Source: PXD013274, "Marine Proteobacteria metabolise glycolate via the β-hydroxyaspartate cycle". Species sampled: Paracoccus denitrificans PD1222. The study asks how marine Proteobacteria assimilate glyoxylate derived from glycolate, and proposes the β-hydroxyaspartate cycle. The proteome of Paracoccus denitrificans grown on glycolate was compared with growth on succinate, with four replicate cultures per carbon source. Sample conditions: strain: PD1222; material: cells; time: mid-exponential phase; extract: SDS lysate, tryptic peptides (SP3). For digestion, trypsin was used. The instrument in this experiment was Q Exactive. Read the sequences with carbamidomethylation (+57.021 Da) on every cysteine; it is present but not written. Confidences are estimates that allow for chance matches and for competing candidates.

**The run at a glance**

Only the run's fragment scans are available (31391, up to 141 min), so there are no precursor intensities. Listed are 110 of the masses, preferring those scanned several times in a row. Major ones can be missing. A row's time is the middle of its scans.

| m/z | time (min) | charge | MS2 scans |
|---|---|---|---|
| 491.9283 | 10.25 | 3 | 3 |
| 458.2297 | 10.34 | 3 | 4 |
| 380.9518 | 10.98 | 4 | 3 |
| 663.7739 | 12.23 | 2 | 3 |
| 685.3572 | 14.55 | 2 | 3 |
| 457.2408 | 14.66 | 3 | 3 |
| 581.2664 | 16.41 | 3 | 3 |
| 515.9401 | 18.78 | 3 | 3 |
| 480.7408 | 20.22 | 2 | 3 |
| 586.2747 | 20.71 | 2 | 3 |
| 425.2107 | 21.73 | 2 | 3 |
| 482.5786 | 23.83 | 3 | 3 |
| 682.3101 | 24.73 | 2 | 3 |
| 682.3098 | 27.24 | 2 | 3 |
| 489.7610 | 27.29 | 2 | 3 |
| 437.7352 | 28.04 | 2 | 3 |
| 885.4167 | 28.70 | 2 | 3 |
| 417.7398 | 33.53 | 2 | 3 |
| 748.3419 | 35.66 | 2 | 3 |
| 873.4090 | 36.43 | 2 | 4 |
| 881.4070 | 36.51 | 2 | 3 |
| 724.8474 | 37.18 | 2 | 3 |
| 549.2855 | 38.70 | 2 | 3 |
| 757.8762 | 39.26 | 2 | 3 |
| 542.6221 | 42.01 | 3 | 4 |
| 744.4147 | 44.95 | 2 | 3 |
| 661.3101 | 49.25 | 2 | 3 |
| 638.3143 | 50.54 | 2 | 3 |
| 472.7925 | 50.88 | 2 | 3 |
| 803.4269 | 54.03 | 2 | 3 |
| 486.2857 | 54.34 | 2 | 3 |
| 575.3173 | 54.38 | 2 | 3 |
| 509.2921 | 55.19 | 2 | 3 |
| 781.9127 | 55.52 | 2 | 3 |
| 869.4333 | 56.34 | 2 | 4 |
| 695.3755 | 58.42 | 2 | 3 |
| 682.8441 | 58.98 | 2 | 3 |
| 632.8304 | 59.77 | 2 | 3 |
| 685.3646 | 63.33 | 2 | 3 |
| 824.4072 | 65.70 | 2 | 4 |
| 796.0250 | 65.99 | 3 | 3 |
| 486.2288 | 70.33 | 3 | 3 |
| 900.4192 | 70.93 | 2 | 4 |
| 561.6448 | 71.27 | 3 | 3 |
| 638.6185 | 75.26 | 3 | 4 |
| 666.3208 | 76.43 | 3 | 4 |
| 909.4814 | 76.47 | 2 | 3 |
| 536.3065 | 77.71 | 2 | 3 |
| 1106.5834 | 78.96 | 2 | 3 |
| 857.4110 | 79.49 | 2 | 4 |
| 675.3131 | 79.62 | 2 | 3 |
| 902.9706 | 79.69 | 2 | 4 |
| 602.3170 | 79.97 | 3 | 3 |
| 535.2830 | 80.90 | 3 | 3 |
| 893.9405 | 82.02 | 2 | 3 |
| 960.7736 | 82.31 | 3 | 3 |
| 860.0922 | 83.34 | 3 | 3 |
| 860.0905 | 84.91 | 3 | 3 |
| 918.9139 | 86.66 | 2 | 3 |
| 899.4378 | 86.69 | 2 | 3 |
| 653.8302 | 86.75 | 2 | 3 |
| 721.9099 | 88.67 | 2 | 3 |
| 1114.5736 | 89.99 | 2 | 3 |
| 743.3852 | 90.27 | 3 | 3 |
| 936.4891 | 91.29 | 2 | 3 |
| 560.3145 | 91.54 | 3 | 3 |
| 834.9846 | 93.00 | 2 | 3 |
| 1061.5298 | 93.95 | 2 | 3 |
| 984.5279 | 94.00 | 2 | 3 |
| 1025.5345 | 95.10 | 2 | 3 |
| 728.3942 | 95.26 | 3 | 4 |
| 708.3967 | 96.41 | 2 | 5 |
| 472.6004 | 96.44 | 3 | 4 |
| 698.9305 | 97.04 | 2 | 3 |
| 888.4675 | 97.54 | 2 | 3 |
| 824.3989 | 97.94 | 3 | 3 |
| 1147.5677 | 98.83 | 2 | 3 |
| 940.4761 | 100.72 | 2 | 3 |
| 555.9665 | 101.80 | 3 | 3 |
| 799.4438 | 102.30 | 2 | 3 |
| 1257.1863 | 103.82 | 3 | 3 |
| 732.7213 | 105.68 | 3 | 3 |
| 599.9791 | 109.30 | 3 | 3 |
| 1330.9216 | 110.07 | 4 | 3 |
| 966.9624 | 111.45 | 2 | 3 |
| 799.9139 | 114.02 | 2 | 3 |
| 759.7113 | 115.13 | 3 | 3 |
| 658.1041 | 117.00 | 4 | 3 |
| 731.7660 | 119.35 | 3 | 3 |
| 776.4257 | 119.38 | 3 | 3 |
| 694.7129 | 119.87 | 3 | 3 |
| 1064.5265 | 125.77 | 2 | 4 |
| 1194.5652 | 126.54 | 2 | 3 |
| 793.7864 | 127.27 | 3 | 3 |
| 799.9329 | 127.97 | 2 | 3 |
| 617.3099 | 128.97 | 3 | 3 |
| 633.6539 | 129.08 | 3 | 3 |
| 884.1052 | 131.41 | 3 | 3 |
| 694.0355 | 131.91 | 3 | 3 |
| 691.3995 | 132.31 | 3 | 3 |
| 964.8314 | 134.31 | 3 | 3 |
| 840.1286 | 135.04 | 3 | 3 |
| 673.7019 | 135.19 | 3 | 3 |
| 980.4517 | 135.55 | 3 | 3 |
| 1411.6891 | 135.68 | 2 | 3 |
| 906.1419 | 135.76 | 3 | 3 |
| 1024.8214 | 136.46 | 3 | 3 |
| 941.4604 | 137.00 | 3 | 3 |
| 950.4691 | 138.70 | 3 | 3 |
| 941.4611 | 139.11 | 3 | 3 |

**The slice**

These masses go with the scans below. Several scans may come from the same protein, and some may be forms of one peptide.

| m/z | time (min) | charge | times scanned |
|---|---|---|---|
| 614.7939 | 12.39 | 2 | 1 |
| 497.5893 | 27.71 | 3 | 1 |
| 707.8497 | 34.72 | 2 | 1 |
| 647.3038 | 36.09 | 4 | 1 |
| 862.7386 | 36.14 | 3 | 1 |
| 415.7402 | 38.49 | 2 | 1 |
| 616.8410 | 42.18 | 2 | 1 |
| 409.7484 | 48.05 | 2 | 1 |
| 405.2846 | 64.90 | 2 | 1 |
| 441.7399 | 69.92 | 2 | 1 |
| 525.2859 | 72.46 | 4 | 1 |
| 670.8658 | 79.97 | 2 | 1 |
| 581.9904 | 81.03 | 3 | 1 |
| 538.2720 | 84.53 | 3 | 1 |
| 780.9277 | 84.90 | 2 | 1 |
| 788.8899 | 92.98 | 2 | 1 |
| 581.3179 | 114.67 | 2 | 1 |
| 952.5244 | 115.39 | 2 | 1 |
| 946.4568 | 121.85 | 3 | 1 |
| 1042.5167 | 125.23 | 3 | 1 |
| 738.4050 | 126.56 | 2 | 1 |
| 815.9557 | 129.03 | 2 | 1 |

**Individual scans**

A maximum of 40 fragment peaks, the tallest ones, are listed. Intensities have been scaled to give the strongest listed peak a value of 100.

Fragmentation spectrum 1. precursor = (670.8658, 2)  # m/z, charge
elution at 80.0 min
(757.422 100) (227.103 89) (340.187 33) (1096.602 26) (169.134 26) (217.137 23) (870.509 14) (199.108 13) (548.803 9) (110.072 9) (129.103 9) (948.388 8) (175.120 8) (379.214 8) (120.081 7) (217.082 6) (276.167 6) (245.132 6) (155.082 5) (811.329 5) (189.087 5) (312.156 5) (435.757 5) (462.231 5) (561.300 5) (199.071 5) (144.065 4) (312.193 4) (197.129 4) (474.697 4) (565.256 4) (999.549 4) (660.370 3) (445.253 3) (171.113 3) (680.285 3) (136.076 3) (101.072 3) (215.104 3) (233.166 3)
Matches:
* LMPEIPVVGETR (confidence 99%)
Protein: Lyso-ornithine lipid acyltransferase (Pden_4507, A1BAM7)
Peak identities:
(757.422 100)[y_7] (227.103 89)[internal PE] (340.187 33)[internal PEI] (1096.602 26)[y_10] (169.134 26)[internal PV-CO] (217.137 23)[a_2] (870.509 14)[y_8] (199.108 13)[internal PE-CO] (548.803 9)[y_10++] (110.072 9)[unknown] (129.103 9)[unknown] (948.388 8)[unknown] (175.120 8)[y_1] (379.214 8)[y_7++] (120.081 7)[unknown] (217.082 6)[unknown] (276.167 6)[y_2] (245.132 6)[b_2] (155.082 5)[unknown] (811.329 5)[unknown] (189.087 5)[unknown] (312.156 5)[unknown] (435.757 5)[y_8++] (462.231 5)[y_4] (561.300 5)[y_5] (199.071 5)[unknown] (144.065 4)[unknown] (312.193 4)[unknown] (197.129 4)[internal PV] (474.697 4)[unknown] (565.256 4)[unknown] (999.549 4)[y_9] (660.370 3)[y_6] (445.253 3)[unknown] (171.113 3)[unknown] (680.285 3)[unknown] (136.076 3)[unknown] (101.072 3)[unknown] (215.104 3)[unknown] (233.166 3)[unknown]
Probable second peptide in the scan: DTLFDVEEIHMDSESSR (3+, m/z 670.63): 217.08 b_2, 565.26 y_5, 680.29 y_6, 811.33 y_7, 948.39 y_8

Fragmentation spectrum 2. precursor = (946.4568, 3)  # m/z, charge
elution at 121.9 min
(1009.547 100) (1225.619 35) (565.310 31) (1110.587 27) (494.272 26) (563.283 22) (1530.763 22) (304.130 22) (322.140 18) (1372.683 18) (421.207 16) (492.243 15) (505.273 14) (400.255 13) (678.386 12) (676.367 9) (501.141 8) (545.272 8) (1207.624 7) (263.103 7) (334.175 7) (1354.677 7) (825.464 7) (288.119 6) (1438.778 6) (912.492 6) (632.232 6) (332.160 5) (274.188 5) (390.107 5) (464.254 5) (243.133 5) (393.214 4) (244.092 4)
Matches:
* ASYVAAIENCDISAFDTPSFIAGYVR (confidence 99%)
Protein: Cytoskeleton protein RodZ-like C-terminal domain-containing protein (Pden_1821, A1B324)
Peak identities:
(1009.547 100)[y_9] (1225.619 35)[y_11] (565.310 31)[y_5] (1110.587 27)[y_10] (494.272 26)[y_4] (563.283 22)[b_6] (1530.763 22)[y_14] (304.130 22)[b_3-H2O] (322.140 18)[b_3] (1372.683 18)[y_12] (421.207 16)[b_4] (492.243 15)[b_5] (505.273 14)[y_9++] (400.255 13)[unknown] (678.386 12)[y_6] (676.367 9)[b_7] (501.141 8)[unknown] (545.272 8)[b_6-H2O] (1207.624 7)[y_11-H2O] (263.103 7)[internal FD] (334.175 7)[internal YVA] (1354.677 7)[y_12-H2O] (825.464 7)[y_7] (288.119 6)[unknown] (1438.778 6)[unknown] (912.492 6)[y_8] (632.232 6)[unknown] (332.160 5)[internal PSF] (274.188 5)[y_2] (390.107 5)[internal NCD] (464.254 5)[unknown] (243.133 5)[internal IE] (393.214 4)[a_4] (244.092 4)[internal EN]

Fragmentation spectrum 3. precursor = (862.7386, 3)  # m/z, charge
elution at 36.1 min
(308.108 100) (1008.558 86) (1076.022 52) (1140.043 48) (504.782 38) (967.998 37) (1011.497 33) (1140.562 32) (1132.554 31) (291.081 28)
Matches:
* FCQESGFQPTHGMAPSAAGPKPQR (confidence 60%)
Protein: Cytoskeleton protein RodZ-like C-terminal domain-containing protein (Pden_1821, A1B324), if the peptide is right
Peak identities:
(308.108 100)[b_2] (1008.558 86)[y_10] (1076.022 52)[y_21++] (1140.043 48)[y_22++] (504.782 38)[y_10++] (967.998 37)[y_19++] (1011.497 33)[y_20++] (1140.562 32)[unknown] (1132.554 31)[unknown] (291.081 28)[unknown]

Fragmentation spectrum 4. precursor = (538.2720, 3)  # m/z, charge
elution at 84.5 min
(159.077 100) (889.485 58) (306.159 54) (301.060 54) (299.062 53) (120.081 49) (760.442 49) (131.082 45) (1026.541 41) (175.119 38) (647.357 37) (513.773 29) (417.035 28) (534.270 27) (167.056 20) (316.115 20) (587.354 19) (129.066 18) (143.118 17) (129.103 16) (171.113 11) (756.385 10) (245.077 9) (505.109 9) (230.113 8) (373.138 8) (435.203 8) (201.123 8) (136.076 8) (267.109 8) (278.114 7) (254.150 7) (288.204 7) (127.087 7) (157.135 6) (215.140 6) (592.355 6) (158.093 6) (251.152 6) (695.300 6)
Matches:
* TGAEDIHELLVEMR (confidence 99%)
Protein: Flagellin (Pden_1620, A1B2H5)
Peak identities:
(159.077 100)[b_2] (889.485 58)[y_7] (306.159 54)[y_2] (301.060 54)[unknown] (299.062 53)[unknown] (120.081 49)[unknown] (760.442 49)[y_6] (131.082 45)[a_2] (1026.541 41)[y_8] (175.119 38)[y_1] (647.357 37)[y_5] (513.773 29)[y_8++] (417.035 28)[unknown] (534.270 27)[y_4] (167.056 20)[unknown] (316.115 20)[internal AED] (587.354 19)[unknown] (129.066 18)[internal GA] (143.118 17)[unknown] (129.103 16)[unknown] (171.113 11)[unknown] (756.385 10)[y_13++] (245.077 9)[internal ED] (505.109 9)[unknown] (230.113 8)[b_3] (373.138 8)[internal GAED] (435.203 8)[y_3] (201.123 8)[unknown] (136.076 8)[unknown] (267.109 8)[internal HE] (278.114 7)[unknown] (254.150 7)[unknown] (288.204 7)[unknown] (127.087 7)[unknown] (157.135 6)[unknown] (215.140 6)[unknown] (592.355 6)[unknown] (158.093 6)[y_1-NH3] (251.152 6)[internal IH] (695.300 6)[unknown]

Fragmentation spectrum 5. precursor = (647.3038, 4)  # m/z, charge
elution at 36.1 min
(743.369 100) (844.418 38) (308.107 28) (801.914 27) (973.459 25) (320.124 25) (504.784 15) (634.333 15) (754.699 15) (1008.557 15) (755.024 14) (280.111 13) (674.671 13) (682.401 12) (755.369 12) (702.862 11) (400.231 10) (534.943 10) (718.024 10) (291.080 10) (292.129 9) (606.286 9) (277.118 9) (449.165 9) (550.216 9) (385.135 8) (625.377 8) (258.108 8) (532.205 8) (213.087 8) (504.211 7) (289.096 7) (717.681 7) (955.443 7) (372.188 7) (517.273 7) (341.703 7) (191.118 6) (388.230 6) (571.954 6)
Matches:
* FCQESGFQPTHGMAPSAAGPKPQR (confidence 90%)
Protein: Cytoskeleton protein RodZ-like C-terminal domain-containing protein (Pden_1821, A1B324)
Peak identities:
(743.369 100)[unknown] (844.418 38)[unknown] (308.107 28)[b_2] (801.914 27)[y_16++] (973.459 25)[unknown] (320.124 25)[unknown] (504.784 15)[y_10++] (634.333 15)[y_13++] (754.699 15)[unknown] (1008.557 15)[y_10] (755.024 14)[unknown] (280.111 13)[a_2] (674.671 13)[y_20+++] (682.401 12)[y_6] (755.369 12)[unknown] (702.862 11)[y_14++] (400.231 10)[y_3] (534.943 10)[y_16+++] (718.024 10)[unknown] (291.080 10)[unknown] (292.129 9)[internal SGF] (606.286 9)[unknown] (277.118 9)[unknown] (449.165 9)[unknown] (550.216 9)[unknown] (385.135 8)[unknown] (625.377 8)[y_5] (258.108 8)[unknown] (532.205 8)[unknown] (213.087 8)[unknown] (504.211 7)[unknown] (289.096 7)[unknown] (717.681 7)[y_21+++] (955.443 7)[unknown] (372.188 7)[unknown] (517.273 7)[unknown] (341.703 7)[y_6++] (191.118 6)[unknown] (388.230 6)[unknown] (571.954 6)[unknown]

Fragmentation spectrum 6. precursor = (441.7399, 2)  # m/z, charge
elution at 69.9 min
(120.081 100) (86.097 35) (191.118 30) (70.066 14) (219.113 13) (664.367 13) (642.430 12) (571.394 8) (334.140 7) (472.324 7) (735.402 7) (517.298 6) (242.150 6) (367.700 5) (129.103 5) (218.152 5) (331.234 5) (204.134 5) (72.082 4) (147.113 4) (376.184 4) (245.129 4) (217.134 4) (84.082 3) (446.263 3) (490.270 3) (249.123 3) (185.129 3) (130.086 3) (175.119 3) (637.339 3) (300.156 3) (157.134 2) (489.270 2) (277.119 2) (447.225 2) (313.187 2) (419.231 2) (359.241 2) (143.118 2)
Matches:
* FAFADLAK (confidence 99%)
Protein: Cytoskeleton protein RodZ-like C-terminal domain-containing protein (Pden_1821, A1B324)
Peak identities:
(120.081 100)[immonium F] (86.097 35)[immonium L/I] (191.118 30)[a_2] (70.066 14)[unknown] (219.113 13)[b_2] (664.367 13)[y_6] (642.430 12)[unknown] (571.394 8)[unknown] (334.140 7)[internal FAD] (472.324 7)[unknown] (735.402 7)[y_7] (517.298 6)[y_5] (242.150 6)[unknown] (367.700 5)[unknown] (129.103 5)[y_1-H2O] (218.152 5)[y_2] (331.234 5)[y_3] (204.134 5)[unknown] (72.082 4)[unknown] (147.113 4)[y_1] (376.184 4)[unknown] (245.129 4)[unknown] (217.134 4)[unknown] (84.082 3)[immonium K-NH3] (446.263 3)[y_4] (490.270 3)[unknown] (249.123 3)[unknown] (185.129 3)[internal LA] (130.086 3)[y_1-NH3] (175.119 3)[unknown] (637.339 3)[unknown] (300.156 3)[internal ADL] (157.134 2)[internal LA-CO] (489.270 2)[unknown] (277.119 2)[unknown] (447.225 2)[internal FADL] (313.187 2)[unknown] (419.231 2)[unknown] (359.241 2)[unknown] (143.118 2)[unknown]

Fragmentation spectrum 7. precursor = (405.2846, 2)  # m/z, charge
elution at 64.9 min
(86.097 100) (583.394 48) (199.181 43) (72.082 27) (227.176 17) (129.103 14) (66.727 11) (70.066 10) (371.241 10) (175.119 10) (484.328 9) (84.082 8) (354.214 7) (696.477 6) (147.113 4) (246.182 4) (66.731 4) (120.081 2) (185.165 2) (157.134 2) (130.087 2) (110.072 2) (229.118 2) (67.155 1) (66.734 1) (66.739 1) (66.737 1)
Matches:
* IIVLPVR (confidence 99%)
Protein: Multisubunit potassium/proton antiporter, PhaB subunit / multisubunit potassium/proton antiporter, PhaA subunit (Pden_1289, A1B1K0)
Peak identities:
(86.097 100)[immonium L/I] (583.394 48)[y_5] (199.181 43)[a_2] (72.082 27)[immonium V] (227.176 17)[b_2] (129.103 14)[unknown] (66.727 11)[unknown] (70.066 10)[immonium P] (371.241 10)[y_3] (175.119 10)[y_1] (484.328 9)[y_4] (84.082 8)[unknown] (354.214 7)[y_3-NH3] (696.477 6)[y_6] (147.113 4)[unknown] (246.182 4)[unknown] (66.731 4)[unknown] (120.081 2)[unknown] (185.165 2)[unknown] (157.134 2)[unknown] (130.087 2)[unknown] (110.072 2)[unknown] (229.118 2)[unknown] (67.155 1)[unknown] (66.734 1)[unknown] (66.739 1)[unknown] (66.737 1)[unknown]

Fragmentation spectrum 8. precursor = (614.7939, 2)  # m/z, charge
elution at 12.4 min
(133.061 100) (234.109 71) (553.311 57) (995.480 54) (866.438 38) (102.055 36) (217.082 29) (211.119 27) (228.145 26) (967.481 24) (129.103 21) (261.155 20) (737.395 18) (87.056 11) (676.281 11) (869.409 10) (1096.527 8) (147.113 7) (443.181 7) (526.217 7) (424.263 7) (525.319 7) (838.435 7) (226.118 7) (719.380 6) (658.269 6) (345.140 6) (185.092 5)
Matches:
* ARPVEPSEETN (confidence 99%)
Protein: Multisubunit potassium/proton antiporter, PhaB subunit / multisubunit potassium/proton antiporter, PhaA subunit (Pden_1289, A1B1K0)
Peak identities:
(133.061 100)[y_1] (234.109 71)[y_2] (553.311 57)[b_5] (995.480 54)[b_9] (866.438 38)[b_8] (102.055 36)[immonium E] (217.082 29)[y_2-NH3] (211.119 27)[b_2-NH3] (228.145 26)[b_2] (967.481 24)[a_9] (129.103 21)[unknown] (261.155 20)[unknown] (737.395 18)[b_7] (87.056 11)[immonium N] (676.281 11)[y_6] (869.409 10)[unknown] (1096.527 8)[b_10] (147.113 7)[unknown] (443.181 7)[internal EPSE] (526.217 7)[unknown] (424.263 7)[b_4] (525.319 7)[a_5] (838.435 7)[unknown] (226.118 7)[unknown] (719.380 6)[b_7-H2O] (658.269 6)[y_6-H2O] (345.140 6)[y_3-H2O] (185.092 5)[internal PS]

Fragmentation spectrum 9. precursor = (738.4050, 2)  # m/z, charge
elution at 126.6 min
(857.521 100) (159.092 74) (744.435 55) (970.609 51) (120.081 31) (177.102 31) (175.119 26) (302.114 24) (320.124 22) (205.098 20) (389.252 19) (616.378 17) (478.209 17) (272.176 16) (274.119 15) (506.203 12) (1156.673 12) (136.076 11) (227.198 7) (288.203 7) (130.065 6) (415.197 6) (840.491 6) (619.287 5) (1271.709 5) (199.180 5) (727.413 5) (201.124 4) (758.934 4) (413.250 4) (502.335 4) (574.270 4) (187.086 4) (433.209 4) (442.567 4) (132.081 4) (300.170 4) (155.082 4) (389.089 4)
Matches:
* GFDWLLQNLTIR (confidence 99%)
Protein: Multisubunit potassium/proton antiporter, PhaB subunit / multisubunit potassium/proton antiporter, PhaA subunit (Pden_1289, A1B1K0)
Peak identities:
(857.521 100)[y_7] (159.092 74)[immonium W] (744.435 55)[y_6] (970.609 51)[y_8] (120.081 31)[immonium F] (177.102 31)[a_2] (175.119 26)[y_1] (302.114 24)[b_3-H2O] (320.124 22)[b_3] (205.098 20)[b_2] (389.252 19)[y_3] (616.378 17)[y_5] (478.209 17)[a_4] (272.176 16)[internal WL-CO] (274.119 15)[unknown] (506.203 12)[b_4] (1156.673 12)[unknown] (136.076 11)[unknown] (227.198 7)[unknown] (288.203 7)[y_2] (130.065 6)[unknown] (415.197 6)[internal DWL] (840.491 6)[y_7-NH3] (619.287 5)[b_5] (1271.709 5)[y_10] (199.180 5)[unknown] (727.413 5)[y_6-NH3] (201.124 4)[unknown] (758.934 4)[unknown] (413.250 4)[unknown] (502.335 4)[y_4] (574.270 4)[unknown] (187.086 4)[b_2-H2O] (433.209 4)[unknown] (442.567 4)[unknown] (132.081 4)[unknown] (300.170 4)[internal WL] (155.082 4)[unknown] (389.089 4)[unknown]

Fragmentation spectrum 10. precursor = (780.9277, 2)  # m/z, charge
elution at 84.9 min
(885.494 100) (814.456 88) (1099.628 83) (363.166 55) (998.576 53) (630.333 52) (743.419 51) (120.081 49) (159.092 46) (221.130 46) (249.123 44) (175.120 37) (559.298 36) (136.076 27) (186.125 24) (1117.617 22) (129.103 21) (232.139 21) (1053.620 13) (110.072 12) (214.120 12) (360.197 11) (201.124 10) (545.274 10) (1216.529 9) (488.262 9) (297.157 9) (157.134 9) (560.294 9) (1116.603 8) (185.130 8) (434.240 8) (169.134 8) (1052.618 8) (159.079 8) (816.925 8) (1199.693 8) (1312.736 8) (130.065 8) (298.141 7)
Matches:
* TFNVTLAALAAQQGR (confidence 99%)
Protein: Beta-lactamase (Pden_3450, A1B7M7)
Peak identities:
(885.494 100)[y_9] (814.456 88)[y_8] (1099.628 83)[y_11] (363.166 55)[b_3] (998.576 53)[y_10] (630.333 52)[y_6] (743.419 51)[y_7] (120.081 49)[immonium F] (159.092 46)[unknown] (221.130 46)[a_2] (249.123 44)[b_2] (175.120 37)[y_1] (559.298 36)[y_5] (136.076 27)[unknown] (186.125 24)[internal NV-CO] (1117.617 22)[unknown] (129.103 21)[unknown] (232.139 21)[y_2] (1053.620 13)[unknown] (110.072 12)[unknown] (214.120 12)[internal NV] (360.197 11)[y_3] (201.124 10)[internal VT] (545.274 10)[b_5-H2O] (1216.529 9)[unknown] (488.262 9)[y_4] (297.157 9)[unknown] (157.134 9)[internal LA-CO] (560.294 9)[unknown] (1116.603 8)[unknown] (185.130 8)[internal LA] (434.240 8)[unknown] (169.134 8)[unknown] (1052.618 8)[unknown] (159.079 8)[unknown] (816.925 8)[unknown] (1199.693 8)[unknown] (1312.736 8)[y_13] (130.065 8)[unknown] (298.141 7)[unknown]

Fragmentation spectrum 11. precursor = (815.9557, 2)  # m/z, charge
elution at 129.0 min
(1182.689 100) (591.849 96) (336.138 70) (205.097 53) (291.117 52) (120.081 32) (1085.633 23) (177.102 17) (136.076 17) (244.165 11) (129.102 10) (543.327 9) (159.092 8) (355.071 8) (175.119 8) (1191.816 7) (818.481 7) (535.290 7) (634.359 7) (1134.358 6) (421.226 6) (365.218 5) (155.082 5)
Matches:
* GFMLPPGLAIVGFSPK (confidence 99%)
Protein: L-aspartate--glyoxylate aminotransferase (bhcA, A1B8Z3)
Peak identities:
(1182.689 100)[y_12] (591.849 96)[y_12++] (336.138 70)[b_3] (205.097 53)[b_2] (291.117 52)[unknown] (120.081 32)[immonium F] (1085.633 23)[y_11] (177.102 17)[a_2] (136.076 17)[unknown] (244.165 11)[y_2] (129.102 10)[y_1-H2O] (543.327 9)[y_11++] (159.092 8)[unknown] (355.071 8)[unknown] (175.119 8)[unknown] (1191.816 7)[unknown] (818.481 7)[y_8] (535.290 7)[y_5] (634.359 7)[y_6] (1134.358 6)[unknown] (421.226 6)[unknown] (365.218 5)[internal LPPG] (155.082 5)[internal PG]

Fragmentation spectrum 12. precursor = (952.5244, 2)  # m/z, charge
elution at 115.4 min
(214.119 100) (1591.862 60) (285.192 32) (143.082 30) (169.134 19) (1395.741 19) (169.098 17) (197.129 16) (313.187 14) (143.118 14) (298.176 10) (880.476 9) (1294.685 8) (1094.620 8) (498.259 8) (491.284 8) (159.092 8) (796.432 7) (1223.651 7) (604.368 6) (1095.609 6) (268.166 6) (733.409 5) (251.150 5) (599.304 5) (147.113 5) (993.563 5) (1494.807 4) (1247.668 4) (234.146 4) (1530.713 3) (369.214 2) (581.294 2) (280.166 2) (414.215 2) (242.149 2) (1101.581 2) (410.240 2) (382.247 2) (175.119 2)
Matches:
* AAAVPVTAETLFELGSISK (confidence 99%)
Protein: Beta-lactamase (Pden_3450, A1B7M7)
Peak identities:
(214.119 100)[b_3] (1591.862 60)[y_15] (285.192 32)[a_4] (143.082 30)[b_2] (169.134 19)[internal VP-CO] (1395.741 19)[y_13] (169.098 17)[unknown] (197.129 16)[internal VP] (313.187 14)[b_4] (143.118 14)[unknown] (298.176 10)[internal PVT] (880.476 9)[y_8] (1294.685 8)[y_12] (1094.620 8)[y_10] (498.259 8)[internal PVTAE] (491.284 8)[y_5] (159.092 8)[unknown] (796.432 7)[y_15++] (1223.651 7)[y_11] (604.368 6)[y_6] (1095.609 6)[unknown] (268.166 6)[internal AVP] (733.409 5)[y_7] (251.150 5)[unknown] (599.304 5)[internal PVTAET] (147.113 5)[y_1] (993.563 5)[y_9] (1494.807 4)[y_14] (1247.668 4)[unknown] (234.146 4)[y_2] (1530.713 3)[unknown] (369.214 2)[internal PVTA] (581.294 2)[unknown] (280.166 2)[internal PVT-H2O] (414.215 2)[unknown] (242.149 2)[internal AAV] (1101.581 2)[unknown] (410.240 2)[b_5] (382.247 2)[a_5] (175.119 2)[unknown]

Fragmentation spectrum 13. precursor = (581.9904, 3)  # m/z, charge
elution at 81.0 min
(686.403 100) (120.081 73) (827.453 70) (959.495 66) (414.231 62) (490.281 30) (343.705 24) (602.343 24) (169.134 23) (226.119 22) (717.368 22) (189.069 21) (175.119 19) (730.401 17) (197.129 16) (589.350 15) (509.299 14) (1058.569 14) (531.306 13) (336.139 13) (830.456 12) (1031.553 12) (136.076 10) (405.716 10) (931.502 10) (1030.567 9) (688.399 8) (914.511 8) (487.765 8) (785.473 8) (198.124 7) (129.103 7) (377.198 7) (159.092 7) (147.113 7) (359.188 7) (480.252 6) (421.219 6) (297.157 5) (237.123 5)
Matches:
* TYRPQALEVPVLMAR (confidence 99%)
Protein: Cytoskeleton protein RodZ-like C-terminal domain-containing protein (Pden_1821, A1B324)
Peak identities:
(686.403 100)[y_6] (120.081 73)[unknown] (827.453 70)[unknown] (959.495 66)[b_8] (414.231 62)[unknown] (490.281 30)[y_4] (343.705 24)[y_6++] (602.343 24)[unknown] (169.134 23)[internal VP-CO] (226.119 22)[internal PQ] (717.368 22)[b_6] (189.069 21)[unknown] (175.119 19)[y_1] (730.401 17)[unknown] (197.129 16)[internal VP] (589.350 15)[y_5] (509.299 14)[unknown] (1058.569 14)[b_9] (531.306 13)[unknown] (336.139 13)[unknown] (830.456 12)[b_7] (1031.553 12)[unknown] (136.076 10)[immonium Y] (405.716 10)[unknown] (931.502 10)[a_8] (1030.567 9)[a_9] (688.399 8)[unknown] (914.511 8)[y_8] (487.765 8)[unknown] (785.473 8)[y_7] (198.124 7)[internal PQ-CO] (129.103 7)[unknown] (377.198 7)[y_3] (159.092 7)[unknown] (147.113 7)[unknown] (359.188 7)[b_6++] (480.252 6)[b_8++] (421.219 6)[b_3] (297.157 5)[internal PQA] (237.123 5)[a_2]

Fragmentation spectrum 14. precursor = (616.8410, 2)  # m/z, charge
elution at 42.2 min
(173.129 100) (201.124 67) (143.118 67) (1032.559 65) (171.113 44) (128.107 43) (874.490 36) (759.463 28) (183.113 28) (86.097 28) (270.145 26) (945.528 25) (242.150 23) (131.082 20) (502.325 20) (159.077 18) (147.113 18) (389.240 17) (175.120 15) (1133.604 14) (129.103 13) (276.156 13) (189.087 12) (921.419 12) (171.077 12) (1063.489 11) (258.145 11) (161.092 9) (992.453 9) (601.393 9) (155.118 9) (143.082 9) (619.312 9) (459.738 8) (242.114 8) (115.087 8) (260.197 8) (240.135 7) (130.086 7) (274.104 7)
Matches:
* VTSADGTVLLEK (confidence 99%)
Protein: Cytoskeleton protein RodZ-like C-terminal domain-containing protein (Pden_1821, A1B324)
Peak identities:
(173.129 100)[a_2] (201.124 67)[b_2] (143.118 67)[unknown] (1032.559 65)[y_10] (171.113 44)[unknown] (128.107 43)[unknown] (874.490 36)[y_8] (759.463 28)[y_7] (183.113 28)[b_2-H2O] (86.097 28)[immonium L/I] (270.145 26)[b_3-H2O] (945.528 25)[y_9] (242.150 23)[unknown] (131.082 20)[internal SA-CO] (502.325 20)[y_4] (159.077 18)[internal SA] (147.113 18)[y_1] (389.240 17)[y_3] (175.120 15)[unknown] (1133.604 14)[y_11] (129.103 13)[y_1-H2O] (276.156 13)[y_2] (189.087 12)[internal TS] (921.419 12)[unknown] (171.077 12)[internal TS-H2O] (1063.489 11)[unknown] (258.145 11)[y_2-H2O] (161.092 9)[internal TS-CO] (992.453 9)[unknown] (601.393 9)[y_5] (155.118 9)[unknown] (143.082 9)[unknown] (619.312 9)[unknown] (459.738 8)[unknown] (242.114 8)[unknown] (115.087 8)[unknown] (260.197 8)[unknown] (240.135 7)[unknown] (130.086 7)[y_1-NH3] (274.104 7)[internal SAD]
Probable second peptide in the scan: AVAAGMNPM(ox)DLK (2+, m/z 617.30): 171.11 b_2, 242.15 b_3, 260.20 y_2, 619.31 y_5, 921.42 y_8, 992.45 y_9, 1063.49 y_10

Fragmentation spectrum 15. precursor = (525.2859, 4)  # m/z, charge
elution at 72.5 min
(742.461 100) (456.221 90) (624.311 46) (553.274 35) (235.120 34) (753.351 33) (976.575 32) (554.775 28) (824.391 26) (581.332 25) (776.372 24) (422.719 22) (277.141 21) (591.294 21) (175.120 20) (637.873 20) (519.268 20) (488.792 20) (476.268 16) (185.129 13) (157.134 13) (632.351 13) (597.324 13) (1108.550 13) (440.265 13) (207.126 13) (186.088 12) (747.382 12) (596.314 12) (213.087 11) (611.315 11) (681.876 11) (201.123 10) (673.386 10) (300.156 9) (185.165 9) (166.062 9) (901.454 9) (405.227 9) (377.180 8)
Matches:
* RPSDPAEALANPHPIFLPR (confidence 99%)
Protein: Cytoskeleton protein RodZ-like C-terminal domain-containing protein (Pden_1821, A1B324)
Peak identities:
(742.461 100)[y_6] (456.221 90)[b_4] (624.311 46)[b_6] (553.274 35)[b_5] (235.120 34)[internal PH] (753.351 33)[b_7] (976.575 32)[y_8] (554.775 28)[unknown] (824.391 26)[b_8] (581.332 25)[y_10++] (776.372 24)[unknown] (422.719 22)[unknown] (277.141 21)[b_5++] (591.294 21)[unknown] (175.120 20)[y_1] (637.873 20)[y_11++] (519.268 20)[unknown] (488.792 20)[y_8++] (476.268 16)[unknown] (185.129 13)[internal AL] (157.134 13)[internal AL-CO] (632.351 13)[unknown] (597.324 13)[unknown] (1108.550 13)[unknown] (440.265 13)[y_7++] (207.126 13)[internal PH-CO] (186.088 12)[internal AN] (747.382 12)[unknown] (596.314 12)[a_6] (213.087 11)[internal DP] (611.315 11)[unknown] (681.876 11)[unknown] (201.123 10)[unknown] (673.386 10)[y_12++] (300.156 9)[unknown] (185.165 9)[unknown] (166.062 9)[unknown] (901.454 9)[unknown] (405.227 9)[unknown] (377.180 8)[b_7++]
Probable second peptide in the scan: KYRPETFADLVGQDAMVR (4+, m/z 524.77): 405.23 y_3, 476.27 y_4, 591.29 y_5, 776.37 y_7, 1108.55 b_9

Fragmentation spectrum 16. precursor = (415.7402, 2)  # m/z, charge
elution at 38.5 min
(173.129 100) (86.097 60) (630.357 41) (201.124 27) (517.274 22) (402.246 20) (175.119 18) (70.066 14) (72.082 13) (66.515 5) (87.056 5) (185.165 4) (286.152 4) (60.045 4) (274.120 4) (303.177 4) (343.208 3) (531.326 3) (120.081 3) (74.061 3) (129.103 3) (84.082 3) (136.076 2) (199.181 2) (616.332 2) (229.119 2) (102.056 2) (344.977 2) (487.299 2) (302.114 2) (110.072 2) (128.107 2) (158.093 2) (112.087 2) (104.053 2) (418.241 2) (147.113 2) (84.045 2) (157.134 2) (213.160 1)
Matches:
* SLLDVQR (confidence 98%)
Protein: Cytoskeleton protein RodZ-like C-terminal domain-containing protein (Pden_1821, A1B324)
Peak identities:
(173.129 100)[a_2] (86.097 60)[immonium L/I] (630.357 41)[y_5] (201.124 27)[b_2] (517.274 22)[y_4] (402.246 20)[y_3] (175.119 18)[y_1] (70.066 14)[unknown] (72.082 13)[immonium V] (66.515 5)[unknown] (87.056 5)[unknown] (185.165 4)[unknown] (286.152 4)[y_2-NH3] (60.045 4)[a_1] (274.120 4)[unknown] (303.177 4)[y_2] (343.208 3)[unknown] (531.326 3)[unknown] (120.081 3)[unknown] (74.061 3)[unknown] (129.103 3)[unknown] (84.082 3)[unknown] (136.076 2)[unknown] (199.181 2)[unknown] (616.332 2)[unknown] (229.119 2)[internal LD] (102.056 2)[unknown] (344.977 2)[unknown] (487.299 2)[unknown] (302.114 2)[unknown] (110.072 2)[unknown] (128.107 2)[unknown] (158.093 2)[y_1-NH3] (112.087 2)[immonium R-NH3] (104.053 2)[unknown] (418.241 2)[unknown] (147.113 2)[unknown] (84.045 2)[immonium Q-NH3] (157.134 2)[unknown] (213.160 1)[unknown]

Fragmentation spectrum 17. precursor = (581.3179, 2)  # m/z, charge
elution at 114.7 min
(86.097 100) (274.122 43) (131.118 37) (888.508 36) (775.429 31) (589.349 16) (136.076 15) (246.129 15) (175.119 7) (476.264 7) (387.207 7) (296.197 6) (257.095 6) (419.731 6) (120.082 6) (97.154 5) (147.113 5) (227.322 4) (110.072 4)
Matches:
* LCLWIMGLR (confidence 99%)
Protein: Lyso-ornithine lipid acyltransferase (Pden_4507, A1BAM7)
Peak identities:
(86.097 100)[immonium L/I] (274.122 43)[b_2] (131.118 37)[unknown] (888.508 36)[y_7] (775.429 31)[y_6] (589.349 16)[y_5] (136.076 15)[unknown] (246.129 15)[a_2] (175.119 7)[y_1] (476.264 7)[y_4] (387.207 7)[b_3] (296.197 6)[unknown] (257.095 6)[unknown] (419.731 6)[unknown] (120.082 6)[unknown] (97.154 5)[unknown] (147.113 5)[unknown] (227.322 4)[unknown] (110.072 4)[unknown]

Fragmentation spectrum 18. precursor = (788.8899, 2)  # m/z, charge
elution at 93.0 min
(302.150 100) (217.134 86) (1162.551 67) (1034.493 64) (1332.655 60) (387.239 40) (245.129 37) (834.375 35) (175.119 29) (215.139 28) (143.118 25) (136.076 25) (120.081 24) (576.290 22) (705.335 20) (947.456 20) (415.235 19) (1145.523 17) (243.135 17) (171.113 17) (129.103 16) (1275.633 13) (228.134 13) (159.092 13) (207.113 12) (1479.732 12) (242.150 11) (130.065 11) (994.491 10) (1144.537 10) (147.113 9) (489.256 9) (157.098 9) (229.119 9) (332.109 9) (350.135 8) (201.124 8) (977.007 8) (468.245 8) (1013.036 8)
Matches:
* PFGIQSLEESWQR (confidence 90%)
Peak identities:
(302.150 100)[b_3] (217.134 86)[a_2] (1162.551 67)[y_9] (1034.493 64)[y_8] (1332.655 60)[y_11] (387.239 40)[a_4] (245.129 37)[b_2] (834.375 35)[y_6] (175.119 29)[y_1] (215.139 28)[internal LE-CO] (143.118 25)[internal GI-CO] (136.076 25)[unknown] (120.081 24)[immonium F] (576.290 22)[y_4] (705.335 20)[y_5] (947.456 20)[y_7] (415.235 19)[b_4] (1145.523 17)[y_9-NH3] (243.135 17)[internal LE] (171.113 17)[internal GI] (129.103 16)[unknown] (1275.633 13)[y_10] (228.134 13)[unknown] (159.092 13)[immonium W] (207.113 12)[unknown] (1479.732 12)[y_12] (242.150 11)[internal IQ] (130.065 11)[unknown] (994.491 10)[unknown] (1144.537 10)[y_9-H2O] (147.113 9)[unknown] (489.256 9)[y_3] (157.098 9)[unknown] (229.119 9)[unknown] (332.109 9)[unknown] (350.135 8)[unknown] (201.124 8)[internal SL] (977.007 8)[unknown] (468.245 8)[unknown] (1013.036 8)[unknown]

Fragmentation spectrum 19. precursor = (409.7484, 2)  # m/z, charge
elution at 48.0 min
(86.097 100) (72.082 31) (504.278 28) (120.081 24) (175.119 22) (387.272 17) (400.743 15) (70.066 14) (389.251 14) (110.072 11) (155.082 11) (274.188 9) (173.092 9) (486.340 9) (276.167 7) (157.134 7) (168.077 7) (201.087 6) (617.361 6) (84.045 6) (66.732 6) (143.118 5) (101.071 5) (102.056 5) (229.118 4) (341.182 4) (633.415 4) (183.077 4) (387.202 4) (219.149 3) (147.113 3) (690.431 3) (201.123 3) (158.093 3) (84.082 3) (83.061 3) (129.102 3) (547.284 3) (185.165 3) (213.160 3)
Matches:
* QGFVIVR (confidence 99%)
Protein: Lyso-ornithine lipid acyltransferase (Pden_4507, A1BAM7)
Peak identities:
(86.097 100)[immonium L/I] (72.082 31)[immonium V] (504.278 28)[unknown] (120.081 24)[immonium F] (175.119 22)[y_1] (387.272 17)[y_3] (400.743 15)[parent-H2O++] (70.066 14)[unknown] (389.251 14)[unknown] (110.072 11)[unknown] (155.082 11)[unknown] (274.188 9)[y_2] (173.092 9)[unknown] (486.340 9)[y_4] (276.167 7)[unknown] (157.134 7)[unknown] (168.077 7)[b_2-H2O] (201.087 6)[unknown] (617.361 6)[unknown] (84.045 6)[immonium Q-NH3] (66.732 6)[unknown] (143.118 5)[unknown] (101.071 5)[a_1] (102.056 5)[unknown] (229.118 4)[unknown] (341.182 4)[unknown] (633.415 4)[y_5] (183.077 4)[unknown] (387.202 4)[unknown] (219.149 3)[unknown] (147.113 3)[unknown] (690.431 3)[y_6] (201.123 3)[unknown] (158.093 3)[a_2] (84.082 3)[unknown] (83.061 3)[unknown] (129.102 3)[unknown] (547.284 3)[unknown] (185.165 3)[internal VI-CO] (213.160 3)[internal VI]

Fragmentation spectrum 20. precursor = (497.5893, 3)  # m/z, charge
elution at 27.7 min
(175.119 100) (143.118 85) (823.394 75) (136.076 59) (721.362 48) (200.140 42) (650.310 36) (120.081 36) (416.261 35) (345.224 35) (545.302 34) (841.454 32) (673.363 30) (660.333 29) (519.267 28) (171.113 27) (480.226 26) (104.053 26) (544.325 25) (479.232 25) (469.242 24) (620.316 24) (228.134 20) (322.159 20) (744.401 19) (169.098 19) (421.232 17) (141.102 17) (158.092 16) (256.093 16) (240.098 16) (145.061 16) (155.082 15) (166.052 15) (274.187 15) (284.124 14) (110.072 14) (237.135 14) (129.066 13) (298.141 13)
Matches:
* VHGPQMPAEQAAVR (confidence 99%)
Protein: Cytoskeleton protein RodZ-like C-terminal domain-containing protein (Pden_1821, A1B324)
Peak identities:
(175.119 100)[y_1] (143.118 85)[unknown] (823.394 75)[unknown] (136.076 59)[unknown] (721.362 48)[unknown] (200.140 42)[unknown] (650.310 36)[b_6] (120.081 36)[unknown] (416.261 35)[y_4] (345.224 35)[y_3] (545.302 34)[unknown] (841.454 32)[y_8] (673.363 30)[y_6] (660.333 29)[unknown] (519.267 28)[b_5] (171.113 27)[unknown] (480.226 26)[unknown] (104.053 26)[immonium M] (544.325 25)[y_5] (479.232 25)[unknown] (469.242 24)[unknown] (620.316 24)[unknown] (228.134 20)[unknown] (322.159 20)[unknown] (744.401 19)[y_7] (169.098 19)[unknown] (421.232 17)[y_8++] (141.102 17)[unknown] (158.092 16)[y_1-NH3] (256.093 16)[unknown] (240.098 16)[unknown] (145.061 16)[unknown] (155.082 15)[unknown] (166.052 15)[unknown] (274.187 15)[y_2] (284.124 14)[unknown] (110.072 14)[immonium H] (237.135 14)[b_2] (129.066 13)[unknown] (298.141 13)[internal PAE]

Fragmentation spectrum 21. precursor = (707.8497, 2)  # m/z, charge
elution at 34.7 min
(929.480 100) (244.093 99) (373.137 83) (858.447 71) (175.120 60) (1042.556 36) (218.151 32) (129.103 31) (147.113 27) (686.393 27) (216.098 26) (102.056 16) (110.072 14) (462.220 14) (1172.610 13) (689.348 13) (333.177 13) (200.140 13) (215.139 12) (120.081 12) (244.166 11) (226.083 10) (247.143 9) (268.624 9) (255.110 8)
Matches:
* NEEIAGDNNLVAR (confidence 99%)
Protein: Multisubunit potassium/proton antiporter, PhaB subunit / multisubunit potassium/proton antiporter, PhaA subunit (Pden_1289, A1B1K0)
Peak identities:
(929.480 100)[y_9] (244.093 99)[b_2] (373.137 83)[b_3] (858.447 71)[y_8] (175.120 60)[y_1] (1042.556 36)[y_10] (218.151 32)[unknown] (129.103 31)[unknown] (147.113 27)[unknown] (686.393 27)[y_6] (216.098 26)[a_2] (102.056 16)[immonium E] (110.072 14)[unknown] (462.220 14)[unknown] (1172.610 13)[unknown] (689.348 13)[unknown] (333.177 13)[unknown] (200.140 13)[unknown] (215.139 12)[unknown] (120.081 12)[unknown] (244.166 11)[unknown] (226.083 10)[b_2-H2O] (247.143 9)[unknown] (268.624 9)[unknown] (255.110 8)[unknown]

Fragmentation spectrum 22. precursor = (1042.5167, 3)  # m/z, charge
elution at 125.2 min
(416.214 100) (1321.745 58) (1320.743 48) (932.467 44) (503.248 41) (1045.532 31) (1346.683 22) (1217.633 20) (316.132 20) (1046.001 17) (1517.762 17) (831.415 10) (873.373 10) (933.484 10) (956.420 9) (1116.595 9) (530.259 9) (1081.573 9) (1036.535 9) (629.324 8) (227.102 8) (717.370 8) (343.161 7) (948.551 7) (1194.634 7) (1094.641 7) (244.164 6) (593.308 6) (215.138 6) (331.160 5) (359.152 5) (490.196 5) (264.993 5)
Matches:
* TTQAQVFLFPSTGTGGWETAITNTLSPGDK (confidence 90%)
Protein: L-aspartate--glyoxylate aminotransferase (bhcA, A1B8Z3)
Peak identities:
(416.214 100)[y_4] (1321.745 58)[unknown] (1320.743 48)[unknown] (932.467 44)[y_9] (503.248 41)[y_5] (1045.532 31)[y_10] (1346.683 22)[y_13] (1217.633 20)[y_12] (316.132 20)[internal WE] (1046.001 17)[unknown] (1517.762 17)[unknown] (831.415 10)[y_8] (873.373 10)[unknown] (933.484 10)[unknown] (956.420 9)[unknown] (1116.595 9)[y_11] (530.259 9)[b_5] (1081.573 9)[unknown] (1036.535 9)[b_9] (629.324 8)[b_6] (227.102 8)[unknown] (717.370 8)[y_7] (343.161 7)[internal PSTG] (948.551 7)[unknown] (1194.634 7)[unknown] (1094.641 7)[unknown] (244.164 6)[unknown] (593.308 6)[unknown] (215.138 6)[internal IT] (331.160 5)[b_3] (359.152 5)[unknown] (490.196 5)[unknown] (264.993 5)[unknown]

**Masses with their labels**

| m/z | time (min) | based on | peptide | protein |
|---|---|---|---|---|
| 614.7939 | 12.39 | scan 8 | ARPVEPSEETN | Multisubunit potassium/proton antiporter, PhaB subunit / multisubunit potassium/proton antiporter, PhaA subunit (A1B1K0) |
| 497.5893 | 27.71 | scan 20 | VHGPQMPAEQAAVR | Cytoskeleton protein RodZ-like C-terminal domain-containing protein (A1B324) |
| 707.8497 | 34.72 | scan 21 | NEEIAGDNNLVAR | Multisubunit potassium/proton antiporter, PhaB subunit / multisubunit potassium/proton antiporter, PhaA subunit (A1B1K0) |
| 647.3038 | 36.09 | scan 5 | FCQESGFQPTHGMAPSAAGPKPQR | Cytoskeleton protein RodZ-like C-terminal domain-containing protein (A1B324) |
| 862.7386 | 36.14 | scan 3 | FCQESGFQPTHGMAPSAAGPKPQR (uncertain) | Cytoskeleton protein RodZ-like C-terminal domain-containing protein (A1B324), if the peptide is right |
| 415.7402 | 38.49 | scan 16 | SLLDVQR | Cytoskeleton protein RodZ-like C-terminal domain-containing protein (A1B324) |
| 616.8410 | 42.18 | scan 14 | VTSADGTVLLEK | Cytoskeleton protein RodZ-like C-terminal domain-containing protein (A1B324) |
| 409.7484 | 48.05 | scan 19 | QGFVIVR | Lyso-ornithine lipid acyltransferase (A1BAM7) |
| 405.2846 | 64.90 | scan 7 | IIVLPVR | Multisubunit potassium/proton antiporter, PhaB subunit / multisubunit potassium/proton antiporter, PhaA subunit (A1B1K0) |
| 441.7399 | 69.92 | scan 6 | FAFADLAK | Cytoskeleton protein RodZ-like C-terminal domain-containing protein (A1B324) |
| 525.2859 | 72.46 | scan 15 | RPSDPAEALANPHPIFLPR | Cytoskeleton protein RodZ-like C-terminal domain-containing protein (A1B324) |
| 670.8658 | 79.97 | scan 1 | LMPEIPVVGETR | Lyso-ornithine lipid acyltransferase (A1BAM7) |
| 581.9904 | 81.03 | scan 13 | TYRPQALEVPVLMAR | Cytoskeleton protein RodZ-like C-terminal domain-containing protein (A1B324) |
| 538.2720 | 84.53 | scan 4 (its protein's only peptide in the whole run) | TGAEDIHELLVEMR | Flagellin (A1B2H5) (rests on one peptide) |
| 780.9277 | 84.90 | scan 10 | TFNVTLAALAAQQGR | Beta-lactamase (A1B7M7) |
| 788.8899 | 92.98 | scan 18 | PFGIQSLEESWQR | - |
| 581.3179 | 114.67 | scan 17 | LCLWIMGLR | Lyso-ornithine lipid acyltransferase (A1BAM7) |
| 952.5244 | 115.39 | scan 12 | AAAVPVTAETLFELGSISK | Beta-lactamase (A1B7M7) |
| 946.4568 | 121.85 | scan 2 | ASYVAAIENCDISAFDTPSFIAGYVR | Cytoskeleton protein RodZ-like C-terminal domain-containing protein (A1B324) |
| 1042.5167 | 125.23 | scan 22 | TTQAQVFLFPSTGTGGWETAITNTLSPGDK | bhcA |
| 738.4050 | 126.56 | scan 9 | GFDWLLQNLTIR | Multisubunit potassium/proton antiporter, PhaB subunit / multisubunit potassium/proton antiporter, PhaA subunit (A1B1K0) |
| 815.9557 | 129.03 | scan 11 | GFMLPPGLAIVGFSPK | bhcA |

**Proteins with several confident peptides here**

- Scans 1, 17 and 19: 3 peptides of Lyso-ornithine lipid acyltransferase (Pden_4507, A1BAM7). These scans cover residues 75-83 and 241-259 of its 277 residues.
- Scans 2, 5, 6, 13, 14, 15, 16 and 20: 8 peptides of Cytoskeleton protein RodZ-like C-terminal domain-containing protein (Pden_1821, A1B324). These scans cover residues 44-50, 56-81, 98-140, 223-237, 271-284, 305-316 and 376-383 of its 406 residues. Scan 3 may belong here too.
- Scans 7, 8, 9 and 21: 4 peptides of Multisubunit potassium/proton antiporter, PhaB subunit / multisubunit potassium/proton antiporter, PhaA subunit (Pden_1289, A1B1K0). These scans cover residues 549-560, 686-698, 866-872 and 949-959 of its 959 residues.
- Scans 10 and 12: 2 peptides of Beta-lactamase (Pden_3450, A1B7M7). These scans cover residues 85-118 of its 401 residues.
- Scans 11 and 22: 2 peptides of L-aspartate--glyoxylate aminotransferase (bhcA, A1B8Z3). These scans cover residues 52-81 and 197-212 of its 396 residues.